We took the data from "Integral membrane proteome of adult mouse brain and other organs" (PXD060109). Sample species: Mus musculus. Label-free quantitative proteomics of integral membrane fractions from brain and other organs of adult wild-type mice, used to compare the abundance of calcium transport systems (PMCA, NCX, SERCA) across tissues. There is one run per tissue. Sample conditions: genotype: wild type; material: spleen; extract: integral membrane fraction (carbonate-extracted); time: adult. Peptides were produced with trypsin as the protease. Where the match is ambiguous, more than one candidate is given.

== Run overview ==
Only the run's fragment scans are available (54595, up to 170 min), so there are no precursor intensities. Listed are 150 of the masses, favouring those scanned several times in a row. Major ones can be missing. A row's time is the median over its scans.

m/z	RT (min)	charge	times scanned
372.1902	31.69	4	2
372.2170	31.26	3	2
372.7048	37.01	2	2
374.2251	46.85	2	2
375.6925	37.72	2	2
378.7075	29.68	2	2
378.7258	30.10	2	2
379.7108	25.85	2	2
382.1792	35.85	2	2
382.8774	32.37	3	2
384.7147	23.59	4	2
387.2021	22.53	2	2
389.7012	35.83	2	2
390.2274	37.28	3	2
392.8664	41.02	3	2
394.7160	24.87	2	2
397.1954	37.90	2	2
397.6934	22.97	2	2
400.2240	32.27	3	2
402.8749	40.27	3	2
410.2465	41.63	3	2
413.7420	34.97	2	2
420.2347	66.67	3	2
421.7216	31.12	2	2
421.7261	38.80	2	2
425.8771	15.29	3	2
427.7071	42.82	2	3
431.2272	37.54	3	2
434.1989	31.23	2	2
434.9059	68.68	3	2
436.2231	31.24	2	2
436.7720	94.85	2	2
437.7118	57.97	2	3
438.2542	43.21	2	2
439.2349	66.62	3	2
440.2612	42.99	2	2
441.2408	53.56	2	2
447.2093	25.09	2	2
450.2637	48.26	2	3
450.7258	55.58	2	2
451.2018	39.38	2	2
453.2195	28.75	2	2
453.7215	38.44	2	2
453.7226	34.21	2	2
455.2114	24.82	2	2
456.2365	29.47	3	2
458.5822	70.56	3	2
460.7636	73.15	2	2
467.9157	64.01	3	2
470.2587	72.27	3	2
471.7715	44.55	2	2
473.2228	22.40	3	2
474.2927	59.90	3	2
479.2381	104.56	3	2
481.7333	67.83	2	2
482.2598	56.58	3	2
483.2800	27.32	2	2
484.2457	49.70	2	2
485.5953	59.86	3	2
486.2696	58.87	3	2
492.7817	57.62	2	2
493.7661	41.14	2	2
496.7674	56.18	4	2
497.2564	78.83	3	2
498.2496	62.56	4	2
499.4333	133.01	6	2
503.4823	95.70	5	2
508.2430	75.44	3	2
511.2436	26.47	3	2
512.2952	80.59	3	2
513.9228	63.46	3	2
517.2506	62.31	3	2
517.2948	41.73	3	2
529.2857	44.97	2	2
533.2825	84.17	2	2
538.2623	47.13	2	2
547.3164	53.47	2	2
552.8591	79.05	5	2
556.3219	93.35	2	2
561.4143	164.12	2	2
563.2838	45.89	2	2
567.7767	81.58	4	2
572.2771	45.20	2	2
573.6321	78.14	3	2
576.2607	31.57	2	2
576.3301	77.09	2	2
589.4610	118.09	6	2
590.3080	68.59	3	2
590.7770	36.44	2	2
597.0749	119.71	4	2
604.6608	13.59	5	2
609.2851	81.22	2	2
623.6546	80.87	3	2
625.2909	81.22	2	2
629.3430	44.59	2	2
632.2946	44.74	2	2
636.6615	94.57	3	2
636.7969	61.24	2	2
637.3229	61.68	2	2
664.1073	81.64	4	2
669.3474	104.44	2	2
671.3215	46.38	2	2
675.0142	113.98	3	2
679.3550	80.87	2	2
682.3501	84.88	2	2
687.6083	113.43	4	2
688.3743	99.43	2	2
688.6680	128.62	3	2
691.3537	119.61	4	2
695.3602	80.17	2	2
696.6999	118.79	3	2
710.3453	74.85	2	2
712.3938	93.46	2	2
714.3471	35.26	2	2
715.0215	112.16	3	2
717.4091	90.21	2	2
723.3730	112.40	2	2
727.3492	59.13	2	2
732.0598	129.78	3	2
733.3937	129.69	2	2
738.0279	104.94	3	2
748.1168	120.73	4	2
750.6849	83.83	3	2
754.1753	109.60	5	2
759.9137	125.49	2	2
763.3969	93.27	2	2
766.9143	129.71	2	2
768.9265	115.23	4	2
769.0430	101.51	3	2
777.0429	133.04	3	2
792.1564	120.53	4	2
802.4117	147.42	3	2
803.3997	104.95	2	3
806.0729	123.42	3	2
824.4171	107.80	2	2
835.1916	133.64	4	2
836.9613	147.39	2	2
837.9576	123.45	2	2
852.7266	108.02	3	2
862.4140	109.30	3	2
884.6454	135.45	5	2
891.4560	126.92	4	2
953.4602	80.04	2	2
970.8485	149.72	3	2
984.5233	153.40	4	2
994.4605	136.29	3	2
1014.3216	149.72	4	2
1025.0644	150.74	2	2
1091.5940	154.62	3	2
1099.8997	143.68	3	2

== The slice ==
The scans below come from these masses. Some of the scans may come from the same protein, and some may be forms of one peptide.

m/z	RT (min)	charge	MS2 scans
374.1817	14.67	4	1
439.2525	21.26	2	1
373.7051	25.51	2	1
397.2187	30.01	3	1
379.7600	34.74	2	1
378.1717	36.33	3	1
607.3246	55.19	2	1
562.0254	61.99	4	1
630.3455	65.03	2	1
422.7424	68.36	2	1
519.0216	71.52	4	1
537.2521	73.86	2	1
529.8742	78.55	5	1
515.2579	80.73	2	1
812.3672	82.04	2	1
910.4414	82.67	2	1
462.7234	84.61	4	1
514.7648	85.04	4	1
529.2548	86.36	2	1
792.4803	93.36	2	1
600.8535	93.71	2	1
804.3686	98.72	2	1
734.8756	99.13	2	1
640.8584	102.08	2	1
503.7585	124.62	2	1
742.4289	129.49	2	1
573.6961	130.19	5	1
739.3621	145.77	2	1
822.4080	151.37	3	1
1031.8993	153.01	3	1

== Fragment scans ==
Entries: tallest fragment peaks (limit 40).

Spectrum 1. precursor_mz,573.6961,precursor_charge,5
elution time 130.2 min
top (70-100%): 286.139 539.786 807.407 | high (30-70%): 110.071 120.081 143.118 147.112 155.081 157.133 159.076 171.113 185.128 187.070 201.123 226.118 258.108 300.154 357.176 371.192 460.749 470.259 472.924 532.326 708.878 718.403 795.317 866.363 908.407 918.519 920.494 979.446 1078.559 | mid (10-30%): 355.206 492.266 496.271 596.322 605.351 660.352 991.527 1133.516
Interpretation: VADALAS[Formyl]AAGHLDDLPGALSALSDLHAHK
Probability correct: 75%
Other contenders: none close
Protein: Hemoglobin subunit alpha (Hba, P01942) (or a close relative), if the peptide is right
Matched peaks:
110.071 imm H
143.118 a2
147.112 y1
155.081 int(PG)
157.133 int(AL-CO)
159.076 int(SA)
171.113 b2
185.128 int(AL)
187.070 int(AD)
201.123 int(LS)
226.118 int(PGA)
258.108 int(ADA)
286.139 b3
300.154 int(DAL)
355.206 y3
357.176 b4
371.192 int(ADAL)
460.749 y8^2
470.259 b5
472.924 y14^3
492.266 y4
496.271 y9^2
539.786 y10^2
596.322 y11^2
605.351 y5
660.352 y13^2
708.878 y14^2
807.407 y7
920.494 y8
991.527 y9
1078.559 y10

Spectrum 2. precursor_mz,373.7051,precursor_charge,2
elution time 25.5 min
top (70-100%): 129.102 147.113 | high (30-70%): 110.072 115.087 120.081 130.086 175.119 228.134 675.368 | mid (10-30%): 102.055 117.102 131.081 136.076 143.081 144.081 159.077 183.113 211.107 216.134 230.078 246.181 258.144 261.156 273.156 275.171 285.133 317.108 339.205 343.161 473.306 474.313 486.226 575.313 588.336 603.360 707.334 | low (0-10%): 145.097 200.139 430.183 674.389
Interpretation: ASDNLVK
Probability correct: 90%
Other contenders: none close
Protein: Talin-1 (Tln1, P26039)
Matched peaks:
129.102 y1-H2O
130.086 y1-NH3
131.081 a2
147.113 y1
159.077 b2
246.181 y2
317.108 int(SDN)
343.161 int(DNL)
473.306 y4
588.336 y5
675.368 y6

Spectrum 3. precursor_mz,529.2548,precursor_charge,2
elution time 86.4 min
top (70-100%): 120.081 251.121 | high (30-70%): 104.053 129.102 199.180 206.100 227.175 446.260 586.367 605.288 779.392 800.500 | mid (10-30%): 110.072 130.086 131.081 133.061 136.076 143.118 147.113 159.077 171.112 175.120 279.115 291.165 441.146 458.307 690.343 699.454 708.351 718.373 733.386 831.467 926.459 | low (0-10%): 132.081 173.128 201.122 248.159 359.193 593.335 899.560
Interpretation: MFAS[Formyl]FPTTK
Probability correct: 90%
Other contenders: none close
Protein: Hemoglobin subunit alpha (Hba, P01942) (or a close relative)
Matched peaks:
104.053 imm M
120.081 imm F
129.102 y1-H2O
130.086 y1-NH3
147.113 y1
248.159 y2
251.121 a2
279.115 b2
446.260 y4
593.335 y5
690.343 y6-H2O
708.351 y6
779.392 y7
926.459 y8

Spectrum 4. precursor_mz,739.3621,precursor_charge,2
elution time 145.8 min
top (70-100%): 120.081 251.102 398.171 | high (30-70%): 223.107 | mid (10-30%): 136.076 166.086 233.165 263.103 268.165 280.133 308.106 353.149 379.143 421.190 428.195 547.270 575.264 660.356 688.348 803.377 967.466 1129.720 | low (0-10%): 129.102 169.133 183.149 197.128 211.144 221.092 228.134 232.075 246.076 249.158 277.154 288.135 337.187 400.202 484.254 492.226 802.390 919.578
Interpretation: SYFIPVAC[Carbamidomethyl]FLNF
Probability correct: 75%
Other contenders: none close
Protein: Equilibrative nucleoside transporter 1 (Slc29a1, Q9JIM1), if the peptide is right
Matched peaks:
120.081 imm F
136.076 imm Y
166.086 y1
169.133 int(PV-CO)
183.149 int(IP-CO)
197.128 int(PV)
211.144 int(IP)
223.107 a2
228.134 int(LN)
232.075 int(AC[Carbamidomethyl])
251.102 b2
263.103 y2-NH3
268.165 int(PVA)
308.106 int(C[Carbamidomethyl]F)
379.143 int(AC[Carbamidomethyl]F)
398.171 b3
421.190 int(C[Carbamidomethyl]FL)
428.195 int(PVAC[Carbamidomethyl])
492.226 int(AC[Carbamidomethyl]FL)
575.264 int(PVAC[Carbamidomethyl]F)
688.348 int(PVAC[Carbamidomethyl]FL)
967.466 y8

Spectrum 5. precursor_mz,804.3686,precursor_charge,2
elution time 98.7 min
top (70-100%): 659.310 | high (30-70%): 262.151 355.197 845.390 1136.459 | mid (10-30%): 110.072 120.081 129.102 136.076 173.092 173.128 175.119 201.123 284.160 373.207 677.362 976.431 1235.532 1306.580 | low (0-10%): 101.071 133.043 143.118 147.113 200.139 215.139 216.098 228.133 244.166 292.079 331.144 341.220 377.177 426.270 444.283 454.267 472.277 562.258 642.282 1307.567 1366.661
Interpretation: SLTAVC[Carbamidomethyl]MWPGQDSR
Probability correct: 99%
Other contenders: none close
Protein: Equilibrative nucleoside transporter 1 (Slc29a1, Q9JIM1)
Matched peaks:
101.071 imm Q
133.043 imm C(cam)
173.092 int(TA)
173.128 a2
175.119 y1
201.123 b2
215.139 int(LT)
262.151 y2
284.160 b3-H2O
292.079 int(C[Carbamidomethyl]M)
331.144 int(AVC[Carbamidomethyl])
355.197 b4-H2O
373.207 b4
377.177 y3
444.283 a5
454.267 b5-H2O
472.277 b5
562.258 y5
642.282 y6-NH3
659.310 y6
845.390 y7
976.431 y8
1136.459 y9
1235.532 y10

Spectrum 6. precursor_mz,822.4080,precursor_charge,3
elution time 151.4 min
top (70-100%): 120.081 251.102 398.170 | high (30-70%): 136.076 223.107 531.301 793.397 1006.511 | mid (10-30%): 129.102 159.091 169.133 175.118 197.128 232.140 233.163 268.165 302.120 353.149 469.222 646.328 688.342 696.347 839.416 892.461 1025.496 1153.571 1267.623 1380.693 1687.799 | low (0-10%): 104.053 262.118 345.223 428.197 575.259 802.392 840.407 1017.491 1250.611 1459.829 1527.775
Interpretation: SYFIPVAC[Carbamidomethyl]FLNFNVFDWLGR
Probability correct: 99%
Other contenders: none close
Protein: Equilibrative nucleoside transporter 1 (Slc29a1, Q9JIM1)
Matched peaks:
120.081 imm F
136.076 imm Y
159.091 imm W
169.133 int(PV-CO)
175.118 y1
197.128 int(PV)
223.107 a2
232.140 y2
251.102 b2
262.118 int(NF)
268.165 int(PVA)
345.223 y3
398.170 b3
428.197 int(PVAC[Carbamidomethyl])
531.301 y4
575.259 int(PVAC[Carbamidomethyl]F)
646.328 y5
688.342 int(PVAC[Carbamidomethyl]FL)
793.397 y6
892.461 y7
1006.511 y8
1153.571 y9
1267.623 y10
1380.693 y11
1527.775 y12
1687.799 y13

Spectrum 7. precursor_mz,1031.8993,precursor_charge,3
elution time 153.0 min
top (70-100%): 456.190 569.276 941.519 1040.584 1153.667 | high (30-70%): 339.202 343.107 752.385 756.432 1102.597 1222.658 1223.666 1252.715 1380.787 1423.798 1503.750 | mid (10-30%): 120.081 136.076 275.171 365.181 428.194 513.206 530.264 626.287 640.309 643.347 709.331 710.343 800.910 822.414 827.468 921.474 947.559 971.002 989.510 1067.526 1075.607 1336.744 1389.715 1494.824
Interpretation: unassigned

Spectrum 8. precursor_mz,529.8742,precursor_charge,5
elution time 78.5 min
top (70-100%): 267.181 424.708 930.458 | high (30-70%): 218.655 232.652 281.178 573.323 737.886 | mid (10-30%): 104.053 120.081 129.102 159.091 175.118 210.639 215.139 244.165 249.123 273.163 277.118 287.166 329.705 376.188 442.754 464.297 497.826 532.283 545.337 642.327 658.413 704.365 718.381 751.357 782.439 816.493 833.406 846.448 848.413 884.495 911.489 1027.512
Interpretation: SDLEKQEKPVAWLSSVPSSAHGHR
Probability correct: 60%
Other contenders: none close
Protein: CD1d1 antigen (Cd1d1, A0A0R4J090), if the peptide is right
Matched peaks:
159.091 imm W
175.118 y1
424.708 y8^2
751.357 y7
848.413 y8
930.458 y9-NH3

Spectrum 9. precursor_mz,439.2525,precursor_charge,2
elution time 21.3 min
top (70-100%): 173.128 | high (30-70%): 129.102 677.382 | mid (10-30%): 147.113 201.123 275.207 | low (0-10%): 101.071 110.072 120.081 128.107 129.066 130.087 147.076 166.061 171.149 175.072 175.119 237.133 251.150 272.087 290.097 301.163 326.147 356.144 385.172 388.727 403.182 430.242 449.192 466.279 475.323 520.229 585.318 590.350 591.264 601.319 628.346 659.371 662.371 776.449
Interpretation: TVSDSIKK
Probability correct: 99%
Other contenders: none close
Protein: Talin-1 (Tln1, P26039)
Matched peaks:
129.102 y1-H2O
130.087 y1-NH3
147.113 y1
173.128 a2
201.123 b2
272.087 int(SDS-H2O)
275.207 y2
290.097 int(SDS)
385.172 b4-H2O
388.727 y7^2
403.182 b4
430.242 precursor-H2O^2
475.323 y4
590.350 y5
659.371 y6-H2O
677.382 y6
776.449 y7

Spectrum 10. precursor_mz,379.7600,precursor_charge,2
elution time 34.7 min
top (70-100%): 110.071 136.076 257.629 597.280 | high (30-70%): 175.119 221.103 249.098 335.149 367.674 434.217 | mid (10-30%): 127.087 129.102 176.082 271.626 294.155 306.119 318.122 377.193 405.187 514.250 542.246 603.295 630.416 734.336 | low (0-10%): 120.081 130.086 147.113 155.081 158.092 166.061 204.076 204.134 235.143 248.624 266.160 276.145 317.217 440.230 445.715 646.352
Interpretation: KTLVGLK
Probability correct: 90%
Other contenders: none close
Protein: Zinc finger protein 512B (Zfp512b, B7ZCR6)
Matched peaks:
129.102 y1-H2O
130.086 y1-NH3
147.113 y1
317.217 y3
630.416 y6

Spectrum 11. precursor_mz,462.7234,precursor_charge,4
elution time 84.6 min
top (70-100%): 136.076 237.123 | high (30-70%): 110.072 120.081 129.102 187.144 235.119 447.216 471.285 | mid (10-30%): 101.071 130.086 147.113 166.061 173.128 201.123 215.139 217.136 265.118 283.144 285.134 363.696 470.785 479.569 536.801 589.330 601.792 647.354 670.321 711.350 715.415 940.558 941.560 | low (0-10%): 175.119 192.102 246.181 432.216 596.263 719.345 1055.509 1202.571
Interpretation: TYFPHFDVS[Formyl]HGSAQVK
Probability correct: 85%
Other contenders: none close
Protein: Hemoglobin subunit alpha (Hba, P01942) (or a close relative)
Matched peaks:
101.071 imm Q
110.072 imm H
120.081 imm F
129.102 y1-H2O
130.086 y1-NH3
136.076 imm Y
147.113 y1
235.119 int(PH)
237.123 a2
246.181 y2
265.118 b2
285.134 int(HF)
363.696 y7^2
447.216 y12^3
479.569 y13^3
589.330 y6
601.792 y11^2
670.321 y12^2
1055.509 y10
1202.571 y11

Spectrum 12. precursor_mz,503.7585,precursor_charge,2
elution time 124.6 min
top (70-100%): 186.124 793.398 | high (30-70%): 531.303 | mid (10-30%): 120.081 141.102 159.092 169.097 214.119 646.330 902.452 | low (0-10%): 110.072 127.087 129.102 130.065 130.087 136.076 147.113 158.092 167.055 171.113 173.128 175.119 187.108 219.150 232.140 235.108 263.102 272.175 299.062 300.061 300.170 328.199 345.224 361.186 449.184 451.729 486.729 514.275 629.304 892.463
Relative to scan 6, the neutral mass is about 1458.70 Da lighter. Recurring here: scan 6's y1, y2, y3, y4, y5, y6 and y7.
Interpretation: NVFDWLGR
Probability correct: 99%
Other contenders: none close
Protein: Equilibrative nucleoside transporter 1 (Slc29a1, Q9JIM1)
Matched peaks:
120.081 imm F
158.092 y1-NH3
159.092 imm W
171.113 int(LG)
175.119 y1
186.124 a2
214.119 b2
232.140 y2
235.108 int(FD-CO)
263.102 int(FD)
272.175 int(WL-CO)
300.170 int(WL)
328.199 y3-NH3
345.224 y3
361.186 b3
449.184 int(FDW)
514.275 y4-NH3
531.303 y4
629.304 y5-NH3
646.330 y5
793.398 y6
892.463 y7

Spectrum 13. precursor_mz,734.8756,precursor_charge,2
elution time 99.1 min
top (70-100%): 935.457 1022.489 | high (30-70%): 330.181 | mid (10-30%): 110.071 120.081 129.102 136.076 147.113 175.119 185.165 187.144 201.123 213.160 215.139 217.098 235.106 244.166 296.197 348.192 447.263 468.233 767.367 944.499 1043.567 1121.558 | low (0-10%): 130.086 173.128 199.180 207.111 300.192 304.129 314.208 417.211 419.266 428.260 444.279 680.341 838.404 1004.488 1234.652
Interpretation: FSLVSPASYENVR
Probability correct: 99%
Other contenders: none close
Protein: Ras-related C3 botulinum toxin substrate 2 (Rac2, Q05144)
Matched peaks:
120.081 imm F
136.076 imm Y
173.128 int(SL-CO)
175.119 y1
185.165 int(LV-CO)
201.123 int(SL)
207.111 a2
213.160 int(LV)
217.098 b2-H2O
235.106 b2
300.192 int(SLV)
330.181 b3-H2O
348.192 b3
419.266 a4
447.263 b4
468.233 y8^2
680.341 y5
767.367 y6
838.404 y7
935.457 y8
1004.488 y9-H2O
1022.489 y9
1121.558 y10
1234.652 y11

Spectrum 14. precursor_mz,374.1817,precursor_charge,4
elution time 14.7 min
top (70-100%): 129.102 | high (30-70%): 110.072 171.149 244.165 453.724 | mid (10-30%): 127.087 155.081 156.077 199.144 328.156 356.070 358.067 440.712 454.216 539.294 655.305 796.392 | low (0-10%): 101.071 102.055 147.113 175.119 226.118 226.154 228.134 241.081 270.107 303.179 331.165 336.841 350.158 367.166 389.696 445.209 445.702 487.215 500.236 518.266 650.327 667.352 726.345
Interpretation: KASGHPGDPESQQR
Probability correct: 60%
Other contenders: none close
Protein: Talin-1 (Tln1, P26039), if the peptide is right
Matched peaks:
101.071 imm Q
102.055 imm E
110.072 imm H
175.119 y1
303.179 y2
367.166 b8-NH3^2
518.266 y4
726.345 y6-H2O

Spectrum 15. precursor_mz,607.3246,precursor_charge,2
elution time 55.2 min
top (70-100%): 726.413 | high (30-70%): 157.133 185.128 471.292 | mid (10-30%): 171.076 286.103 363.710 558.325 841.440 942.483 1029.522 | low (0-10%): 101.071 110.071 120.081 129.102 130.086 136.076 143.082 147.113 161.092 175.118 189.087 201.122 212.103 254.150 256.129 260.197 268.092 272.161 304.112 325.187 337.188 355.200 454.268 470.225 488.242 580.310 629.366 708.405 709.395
Interpretation: ALSTDPASPNLK
Probability correct: 99%
Other contenders: none close
Protein: Talin-1 (Tln1, P26039)
Matched peaks:
129.102 y1-H2O
130.086 y1-NH3
147.113 y1
157.133 a2
161.092 int(ST-CO)
171.076 int(ST-H2O)
185.128 b2
189.087 int(ST)
201.122 int(LS)
212.103 int(PN)
254.150 b3-H2O
256.129 int(PAS)
260.197 y2
272.161 b3
286.103 int(STD-H2O)
304.112 int(STD)
325.187 int(PNL)
355.200 b4-H2O
363.710 y7^2
454.268 y4-NH3
470.225 b5-H2O
471.292 y4
488.242 b5
558.325 y5
580.310 int(PASPNL)
629.366 y6
708.405 y7-H2O
709.395 y7-NH3
726.413 y7
841.440 y8
942.483 y9
1029.522 y10

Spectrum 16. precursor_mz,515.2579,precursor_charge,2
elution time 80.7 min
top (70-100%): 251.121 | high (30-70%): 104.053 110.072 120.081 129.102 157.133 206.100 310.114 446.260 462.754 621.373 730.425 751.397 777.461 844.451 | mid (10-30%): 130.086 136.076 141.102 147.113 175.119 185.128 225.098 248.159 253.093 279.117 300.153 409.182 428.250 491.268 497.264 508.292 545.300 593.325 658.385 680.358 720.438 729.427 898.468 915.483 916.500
Compared with scan 3, the neutral mass is about 27.99 Da lighter. The peaks in common include that scan's b2, y1, y2, y4 and y5. Shifted by that mass: scan 3's y6 to 680.358, y7 to 751.397, y8 to 898.468.
Interpretation: MFASFPTTK
Probability correct: 99%
Other contenders: none close
Protein: Hemoglobin subunit alpha (Hba, P01942) (or a close relative)
Matched peaks:
104.053 imm M
120.081 imm F
129.102 y1-H2O
130.086 y1-NH3
147.113 y1
248.159 y2
251.121 a2
279.117 b2
300.153 int(PTT)
428.250 y4-H2O
446.260 y4
593.325 y5
680.358 y6
751.397 y7
898.468 y8

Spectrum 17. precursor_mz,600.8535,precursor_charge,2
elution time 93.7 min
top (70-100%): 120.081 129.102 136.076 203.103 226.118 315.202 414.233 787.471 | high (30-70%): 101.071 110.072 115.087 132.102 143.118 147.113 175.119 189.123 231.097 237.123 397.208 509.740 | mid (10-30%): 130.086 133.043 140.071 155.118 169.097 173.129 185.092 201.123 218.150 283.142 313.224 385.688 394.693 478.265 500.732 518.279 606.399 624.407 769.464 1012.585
Interpretation: KLAPITYPQGL
Probability correct: 99%
Other contenders: none close
Protein: Ras-related C3 botulinum toxin substrate 2 (Rac2, Q05144) (or a close relative)
Matched peaks:
101.071 imm Q
132.102 y1
136.076 imm Y
189.123 y2
283.142 int(PQG)
313.224 b3
397.208 y4-NH3
414.233 y4
606.399 b6-H2O
624.407 b6
769.464 b7-H2O
787.471 b7
1012.585 b9

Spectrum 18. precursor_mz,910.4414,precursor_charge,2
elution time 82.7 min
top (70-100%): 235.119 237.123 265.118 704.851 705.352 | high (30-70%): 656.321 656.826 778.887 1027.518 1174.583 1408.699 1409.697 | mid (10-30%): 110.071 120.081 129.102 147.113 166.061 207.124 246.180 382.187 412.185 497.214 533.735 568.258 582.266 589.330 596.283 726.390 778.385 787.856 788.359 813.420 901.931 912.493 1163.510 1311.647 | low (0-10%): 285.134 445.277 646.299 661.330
Against scan 11, the neutral mass is about 28.00 Da lighter. The peaks in common include scan 11's b2, y1, y2 and y6. Shifted by that mass, divided by the ion's charge: that scan's y10 to 1027.518, y11 to 1174.583, y12^2 to 656.321.
Interpretation: TYFPHFDVSHGSAQVK
Probability correct: 99%
Other contenders: none close
Protein: Hemoglobin subunit alpha (Hba, P01942) (or a close relative)
Matched peaks:
110.071 imm H
120.081 imm F
129.102 y1-H2O
147.113 y1
207.124 int(PH-CO)
235.119 int(PH)
237.123 a2
246.180 y2
265.118 b2
285.134 int(HF)
382.187 int(FPH)
412.185 b3
445.277 y4
497.214 int(PHFD)
589.330 y6
596.283 int(PHFDV)
646.299 b5
656.321 y12^2
656.826 y12^2 iso1
704.851 y13^2
705.352 y13^2 iso1
726.390 y7
778.385 y14^2
787.856 b14^2
788.359 b14^2 iso1
813.420 y8
901.931 precursor-NH3^2
912.493 y9
1027.518 y10
1174.583 y11
1311.647 y12
1408.699 y13
1409.697 y13 iso1

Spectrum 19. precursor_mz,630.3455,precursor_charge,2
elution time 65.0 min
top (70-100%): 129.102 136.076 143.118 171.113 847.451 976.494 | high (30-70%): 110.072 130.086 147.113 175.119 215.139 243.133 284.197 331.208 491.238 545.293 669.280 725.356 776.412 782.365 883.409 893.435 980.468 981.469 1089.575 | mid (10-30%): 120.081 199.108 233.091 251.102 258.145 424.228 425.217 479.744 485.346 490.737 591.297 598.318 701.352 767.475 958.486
Interpretation: GLLEAGKSDLEK
Probability correct: 99%
Other contenders: none close
Protein: CD1d1 antigen (Cd1d1, A0A0R4J090) (or a close relative)
Matched peaks:
129.102 y1-H2O
130.086 y1-NH3
143.118 a2
147.113 y1
171.113 b2
215.139 int(LE-CO)
243.133 int(LE)
258.145 y2-H2O
284.197 b3
424.228 y8^2
479.744 y9-H2O^2
545.293 y10^2
591.297 y5
776.412 y7
847.451 y8
958.486 y9-H2O
976.494 y9
1089.575 y10

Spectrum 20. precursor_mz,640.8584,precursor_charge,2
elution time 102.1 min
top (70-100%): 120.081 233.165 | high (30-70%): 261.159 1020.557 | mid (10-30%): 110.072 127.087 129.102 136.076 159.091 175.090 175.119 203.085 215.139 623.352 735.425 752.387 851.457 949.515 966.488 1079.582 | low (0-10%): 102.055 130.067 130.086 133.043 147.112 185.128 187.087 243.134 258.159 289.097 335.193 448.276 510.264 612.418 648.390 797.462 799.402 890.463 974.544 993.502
Interpretation: FLAS[Formyl]VSTVLTSK
Probability correct: 45%
Other contenders: FIAS[Formyl]VSTVLTSK (45%)
Leucine and isoleucine cannot be told apart here.
Protein: Hemoglobin subunit alpha (Hba, P01942) (or a close relative)
Matched peaks for the leading candidate:
120.081 imm F
129.102 y1-H2O
130.086 y1-NH3
147.112 y1
185.128 int(LA)
215.139 int(LT)
233.165 a2
261.159 b2
335.193 y3
448.276 y4
648.390 y6
735.425 y7
949.515 y9
1020.557 y10

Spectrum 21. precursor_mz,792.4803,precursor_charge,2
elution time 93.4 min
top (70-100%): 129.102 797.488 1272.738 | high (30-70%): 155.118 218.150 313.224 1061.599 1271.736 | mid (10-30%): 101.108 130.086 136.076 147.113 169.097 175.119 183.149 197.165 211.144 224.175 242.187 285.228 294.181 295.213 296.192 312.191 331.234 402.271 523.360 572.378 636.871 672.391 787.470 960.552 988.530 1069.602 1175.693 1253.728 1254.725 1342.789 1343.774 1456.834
Relative to scan 17, the neutral mass is about 383.25 Da heavier. Recurring here: scan 17's b3 and b7. Shifted by that mass: that scan's y2 to 572.378 (y6 here), y4 to 797.488 (y8 here).
Interpretation: KLAPITYPQGLALAK
Probability correct: 99%
Other contenders: none close
Protein: Ras-related C3 botulinum toxin substrate 2 (Rac2, Q05144)
Matched peaks:
101.108 a1
129.102 y1-H2O
130.086 y1-NH3
136.076 imm Y
147.113 y1
169.097 int(AP)
183.149 int(PI-CO)
211.144 int(PI)
218.150 y2
224.175 b2-H2O
242.187 b2
285.228 a3
294.181 int(PIT-H2O)
295.213 b3-H2O
312.191 int(PIT)
313.224 b3
331.234 y3
402.271 y4
523.360 b5
572.378 y6
787.470 b7
797.488 y8
960.552 y9
1061.599 y10
1069.602 b10
1253.728 b12
1271.736 y12
1272.738 y12 iso1

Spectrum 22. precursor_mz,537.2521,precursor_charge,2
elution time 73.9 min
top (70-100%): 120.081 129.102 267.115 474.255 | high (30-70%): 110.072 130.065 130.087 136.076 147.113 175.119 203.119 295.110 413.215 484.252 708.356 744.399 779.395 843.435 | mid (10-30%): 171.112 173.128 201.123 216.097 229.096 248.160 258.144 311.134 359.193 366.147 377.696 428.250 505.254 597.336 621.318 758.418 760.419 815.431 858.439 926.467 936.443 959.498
Relative to scan 3, this peptide measures about 15.99 Da heavier. The peaks in common include scan 3's y1, y2, y6, y7 and y8. Shifted by that mass: scan 3's b2 to 295.110.
Interpretation: M[Oxidation]FASFPT[Formyl]TK
Probability correct: 75%
Other contenders: M[Oxidation]FASFPTT[Formyl]K (10%)
Positional isomers that this scan does not fully resolve.
Protein: Hemoglobin subunit alpha (Hba, P01942) (or a close relative)
Matched peaks for the leading candidate:
120.081 imm F
129.102 y1-H2O
130.087 y1-NH3
147.113 y1
248.160 y2
267.115 a2
295.110 b2
359.193 y3-H2O
366.147 b3
474.255 y4
505.254 precursor-CH4SO^2
621.318 y5
708.356 y6
779.395 y7
926.467 y8

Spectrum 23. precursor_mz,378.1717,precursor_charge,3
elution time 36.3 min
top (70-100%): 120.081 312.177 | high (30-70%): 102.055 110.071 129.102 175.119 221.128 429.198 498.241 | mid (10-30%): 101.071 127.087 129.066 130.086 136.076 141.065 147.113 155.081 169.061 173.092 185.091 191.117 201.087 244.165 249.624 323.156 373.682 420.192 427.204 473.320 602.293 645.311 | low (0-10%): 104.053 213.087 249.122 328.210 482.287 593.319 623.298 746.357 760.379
Interpretation: EGAETFADHR
Probability correct: 99%
Other contenders: none close
Protein: Talin-1 (Tln1, P26039)
Matched peaks:
101.071 int(GA-CO)
102.055 a1
110.071 imm H
120.081 imm F
129.066 int(GA)
169.061 b2-H2O
173.092 int(AE-CO)
175.119 y1
201.087 int(AE)
221.128 int(TF-CO)
249.122 int(TF)
249.624 y4^2
312.177 y2
323.156 y5^2
373.682 y6^2
427.204 y3
429.198 y7-H2O^2
498.241 y4
645.311 y5
746.357 y6

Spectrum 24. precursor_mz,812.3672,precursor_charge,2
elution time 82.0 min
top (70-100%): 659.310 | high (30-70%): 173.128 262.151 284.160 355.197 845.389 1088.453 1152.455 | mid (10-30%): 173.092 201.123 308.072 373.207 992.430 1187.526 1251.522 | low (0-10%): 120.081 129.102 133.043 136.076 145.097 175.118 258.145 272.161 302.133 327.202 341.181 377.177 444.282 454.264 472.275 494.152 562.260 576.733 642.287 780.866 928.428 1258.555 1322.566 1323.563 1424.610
Against scan 5, this peptide measures about 16.00 Da heavier. The peaks in common include that scan's b4, b5, y1, y2, y3, y5, y6 and y7. Moved by the same mass: that scan's y8 to 992.430, y9 to 1152.455, y10 to 1251.522.
Interpretation: SLTAVC[Carbamidomethyl]M[Oxidation]WPGQDSR
Probability correct: 99%
Other contenders: none close
Protein: Equilibrative nucleoside transporter 1 (Slc29a1, Q9JIM1)
Matched peaks:
133.043 imm C(cam)
145.097 int(TA-CO)
173.092 int(TA)
173.128 a2
175.118 y1
201.123 b2
262.151 y2
272.161 int(TAV)
284.160 b3-H2O
308.072 int(C[Carbamidomethyl]M[Oxidation])
355.197 b4-H2O
373.207 b4
377.177 y3
444.282 a5
454.264 b5-H2O
472.275 b5
494.152 int(C[Carbamidomethyl]M[Oxidation]W)
562.260 y5
576.733 y9^2
642.287 y6-NH3
659.310 y6
845.389 y7
928.428 y8-CH4SO
992.430 y8
1088.453 y9-CH4SO
1152.455 y9
1187.526 y10-CH4SO
1251.522 y10
1258.555 y11-CH4SO
1322.566 y11
1323.563 y11 iso1

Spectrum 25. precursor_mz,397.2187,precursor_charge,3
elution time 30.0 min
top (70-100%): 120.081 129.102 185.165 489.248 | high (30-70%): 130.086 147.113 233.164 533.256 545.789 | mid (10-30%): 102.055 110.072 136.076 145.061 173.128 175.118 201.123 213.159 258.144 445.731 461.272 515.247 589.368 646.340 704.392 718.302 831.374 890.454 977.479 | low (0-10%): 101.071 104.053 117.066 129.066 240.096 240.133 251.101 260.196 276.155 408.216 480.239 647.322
Interpretation: VLSGEDKSNIK
Probability correct: 99%
Other contenders: none close
Protein: Hemoglobin subunit alpha (Hba, P01942) (or a close relative)
Matched peaks:
102.055 imm E
117.066 int(SG-CO)
129.102 y1-H2O
130.086 y1-NH3
145.061 int(SG)
147.113 y1
173.128 int(LS-CO)
185.165 a2
201.123 int(LS)
213.159 b2
240.133 int(LSG-H2O)
258.144 int(LSG)
260.196 y2
408.216 y7-H2O^2
445.731 y8^2
461.272 y4
480.239 y9-H2O^2
489.248 y9^2
545.789 y10^2
589.368 y5
704.392 y6
890.454 y8
977.479 y9

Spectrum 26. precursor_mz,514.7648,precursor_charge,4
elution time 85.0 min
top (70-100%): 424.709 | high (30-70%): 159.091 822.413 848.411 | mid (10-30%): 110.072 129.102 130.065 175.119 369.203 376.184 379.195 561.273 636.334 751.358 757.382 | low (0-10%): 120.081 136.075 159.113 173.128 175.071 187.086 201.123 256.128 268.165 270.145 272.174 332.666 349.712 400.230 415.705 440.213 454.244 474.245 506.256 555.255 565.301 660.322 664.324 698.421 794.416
Interpretation: [Gln->pyro-Glu]-QEKPVAWLSSVPSSAHGHR
Probability correct: 99%
Other contenders: none close
Protein: CD1d1 antigen (Cd1d1, A0A0R4J090)
Matched peaks:
110.072 imm H
159.091 imm W
173.128 int(LS-CO)
175.071 int(SS)
175.119 y1
201.123 int(LS)
268.165 int(PVA)
332.666 y6^2
369.203 y3
376.184 y7^2
415.705 y8-H2O^2
424.709 y8^2
454.244 int(PVAW)
474.245 y9^2
506.256 y4
561.273 y11^2
565.301 b5
636.334 b6
664.324 y6
751.358 y7
794.416 a7
822.413 b7
848.411 y8

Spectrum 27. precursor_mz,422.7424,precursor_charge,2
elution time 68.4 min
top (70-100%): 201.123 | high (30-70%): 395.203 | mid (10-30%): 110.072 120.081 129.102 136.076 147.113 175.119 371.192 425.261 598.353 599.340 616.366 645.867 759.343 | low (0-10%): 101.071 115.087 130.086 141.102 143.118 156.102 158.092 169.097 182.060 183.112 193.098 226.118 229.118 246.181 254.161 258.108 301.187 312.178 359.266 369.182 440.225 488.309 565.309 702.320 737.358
Interpretation: DIQELVK
Probability correct: 99%
Other contenders: none close
Protein: CD1d1 antigen (Cd1d1, A0A0R4J090) (or a close relative)
Matched peaks:
101.071 imm Q
129.102 y1-H2O
130.086 y1-NH3
147.113 y1
201.123 a2
229.118 b2
246.181 y2
258.108 int(QE)
359.266 y3
371.192 int(IQE)
488.309 y4
598.353 y5-H2O
599.340 y5-NH3
616.366 y5
Apparently also in the isolation window: RPEGFDGLGYR (3+, m/z 422.88): y1 175.119, b2 254.161, y3 395.203, b4 440.225, y5 565.309, b6 702.320, b7 759.343

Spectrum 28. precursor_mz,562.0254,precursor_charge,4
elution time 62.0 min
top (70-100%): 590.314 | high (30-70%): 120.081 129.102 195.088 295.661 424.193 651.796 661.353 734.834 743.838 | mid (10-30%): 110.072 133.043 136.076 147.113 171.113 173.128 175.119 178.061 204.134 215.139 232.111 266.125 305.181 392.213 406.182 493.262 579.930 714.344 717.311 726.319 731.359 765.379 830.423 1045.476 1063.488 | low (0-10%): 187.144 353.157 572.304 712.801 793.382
Interpretation: EISTDGLGGGDC[Carbamidomethyl]LKKPGGAGEAR
Probability correct: 60%
Other contenders: none close
Protein: 1-acyl-sn-glycerol-3-phosphate acyltransferase alpha (Agpat1, O35083), if the peptide is right
Matched peaks:
133.043 imm C(cam)
175.119 y1
215.139 a2
714.344 y8
765.379 y16^2

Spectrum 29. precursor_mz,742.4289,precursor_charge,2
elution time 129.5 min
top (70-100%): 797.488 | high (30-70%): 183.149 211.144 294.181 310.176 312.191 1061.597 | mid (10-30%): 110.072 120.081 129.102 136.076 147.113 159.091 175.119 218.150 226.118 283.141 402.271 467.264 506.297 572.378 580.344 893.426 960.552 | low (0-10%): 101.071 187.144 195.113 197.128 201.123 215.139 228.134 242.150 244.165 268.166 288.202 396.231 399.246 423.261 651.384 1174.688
Compared with scan 21, the neutral mass is about 100.10 Da lighter. Recurring here: scan 21's y1, y2, y4, y6, y8, y9 and y10. Moved by the same mass: scan 21's b5 to 423.261 (b4 here).
Interpretation: [Formyl]-LAPITYPQGLALAK
Probability correct: 90%
Other contenders: none close
Protein: Ras-related C3 botulinum toxin substrate 2 (Rac2, Q05144)
Matched peaks:
101.071 imm Q
129.102 y1-H2O
136.076 imm Y
147.113 y1
183.149 int(PI-CO)
187.144 int(IT-CO)
195.113 b2-H2O
197.128 int(IT-H2O)
201.123 y2-NH3
211.144 int(PI)
215.139 int(IT)
218.150 y2
226.118 int(PQ)
242.150 int(GLA)
283.141 int(PQG)
294.181 int(PIT-H2O)
310.176 b3
312.191 int(PIT)
399.246 y8^2
402.271 y4
423.261 b4
467.264 int(PQGLA)
506.297 b5-H2O
572.378 y6
580.344 int(PQGLAL)
797.488 y8
960.552 y9
1061.597 y10
1174.688 y11

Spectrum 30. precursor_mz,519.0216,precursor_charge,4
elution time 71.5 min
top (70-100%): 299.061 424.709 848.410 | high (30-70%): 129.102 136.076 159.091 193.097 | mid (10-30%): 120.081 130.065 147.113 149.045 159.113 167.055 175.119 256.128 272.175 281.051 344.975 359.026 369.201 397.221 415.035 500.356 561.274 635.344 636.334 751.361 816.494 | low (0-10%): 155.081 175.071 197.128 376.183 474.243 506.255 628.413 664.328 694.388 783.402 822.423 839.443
Compared with scan 26, this peptide measures about 17.03 Da heavier. Shared peaks include scan 26's y4, y6, y7, y7^2, y8, y8^2, y9^2 and y11^2. Shifted by that mass: that scan's b7 to 839.443.
Interpretation: QEKPVAWLSSVPSSAHGHR
Probability correct: 99%
Other contenders: none close
Protein: CD1d1 antigen (Cd1d1, A0A0R4J090)
Matched peaks:
159.091 imm W
175.071 int(SS)
175.119 y1
197.128 int(PV)
369.201 y3
376.183 y7^2
424.709 y8^2
474.243 y9^2
506.255 y4
561.274 y11^2
635.344 b6-H2O
636.334 b6-NH3
664.328 y6
751.361 y7
822.423 b7-NH3
839.443 b7
848.410 y8

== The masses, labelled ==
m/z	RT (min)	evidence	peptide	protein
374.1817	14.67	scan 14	KASGHPGDPESQQR (uncertain)	Tln1, if the peptide is right
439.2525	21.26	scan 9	TVSDSIKK	Tln1
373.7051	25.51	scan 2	ASDNLVK	Tln1
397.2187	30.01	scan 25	VLSGEDKSNIK	Hba (or a close relative)
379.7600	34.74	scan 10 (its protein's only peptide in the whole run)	KTLVGLK	Zfp512b (rests on one peptide)
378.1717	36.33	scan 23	EGAETFADHR	Tln1
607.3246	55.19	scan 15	ALSTDPASPNLK	Tln1
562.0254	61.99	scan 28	EISTDGLGGGDC[Carbamidomethyl]LKKPGGAGEAR (uncertain)	Agpat1, if the peptide is right
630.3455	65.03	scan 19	GLLEAGKSDLEK	Cd1d1 (or a close relative)
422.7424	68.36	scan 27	DIQELVK	Cd1d1 (or a close relative)
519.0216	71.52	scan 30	QEKPVAWLSSVPSSAHGHR	Cd1d1
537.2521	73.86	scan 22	M[Oxidation]FASFPT[Formyl]TK (site uncertain)	Hba (or a close relative)
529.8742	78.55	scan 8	SDLEKQEKPVAWLSSVPSSAHGHR (uncertain)	Cd1d1, if the peptide is right
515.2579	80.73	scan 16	MFASFPTTK	Hba (or a close relative)
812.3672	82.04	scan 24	SLTAVC[Carbamidomethyl]M[Oxidation]WPGQDSR	Slc29a1
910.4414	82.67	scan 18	TYFPHFDVSHGSAQVK	Hba (or a close relative)
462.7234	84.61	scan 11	TYFPHFDVS[Formyl]HGSAQVK	Hba (or a close relative)
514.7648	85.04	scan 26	[Gln->pyro-Glu]-QEKPVAWLSSVPSSAHGHR	Cd1d1
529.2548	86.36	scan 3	MFAS[Formyl]FPTTK	Hba (or a close relative)
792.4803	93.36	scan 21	KLAPITYPQGLALAK	Rac2
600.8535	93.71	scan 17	KLAPITYPQGL	Rac2 (or a close relative)
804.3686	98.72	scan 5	SLTAVC[Carbamidomethyl]MWPGQDSR	Slc29a1
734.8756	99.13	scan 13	FSLVSPASYENVR	Rac2
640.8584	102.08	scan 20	FLAS[Formyl]VSTVLTSK (I or L uncertain)	Hba (or a close relative)
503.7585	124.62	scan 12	NVFDWLGR	Slc29a1
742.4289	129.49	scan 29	[Formyl]-LAPITYPQGLALAK	Rac2
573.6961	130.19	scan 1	VADALAS[Formyl]AAGHLDDLPGALSALSDLHAHK (uncertain)	Hba (or a close relative), if the peptide is right
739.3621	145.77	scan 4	SYFIPVAC[Carbamidomethyl]FLNF (uncertain)	Slc29a1, if the peptide is right
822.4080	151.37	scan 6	SYFIPVAC[Carbamidomethyl]FLNFNVFDWLGR	Slc29a1
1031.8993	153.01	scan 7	unlabelled	-

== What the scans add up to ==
- Scans 2, 9, 15 and 23: 4 peptides of Talin-1 (Tln1, P26039). These scans cover residues 1321-1332, 1639-1646, 2007-2016 and 2466-2472 of its 2541 residues. Scan 14 may belong here too.
- Scans 3, 11, 16, 18, 20, 22 and 25: 4 peptides of Hemoglobin subunit alpha (Hba, P01942). These scans cover residues 2-12, 33-57 and 129-140 of its 142 residues. Scan 1 may belong here too.
- Scans 5, 6, 12 and 24: 3 peptides of Equilibrative nucleoside transporter 1 (Slc29a1, Q9JIM1). These scans cover residues 326-359 of its 460 residues. Scan 4 may belong here too.
- Scans 13, 17, 21 and 29: 4 peptides of Ras-related C3 botulinum toxin substrate 2 (Rac2, Q05144). These scans cover residues 82-94 and 133-147 of its 192 residues. 1 of the peptides could also come from a close relative.
- Scans 19, 26, 27 and 30: 3 peptides of CD1d1 antigen (Cd1d1, A0A0R4J090). These scans cover residues 98-104 and 192-222 of its 336 residues. 2 of the peptides could also come from a close relative. Scan 8 may belong here too.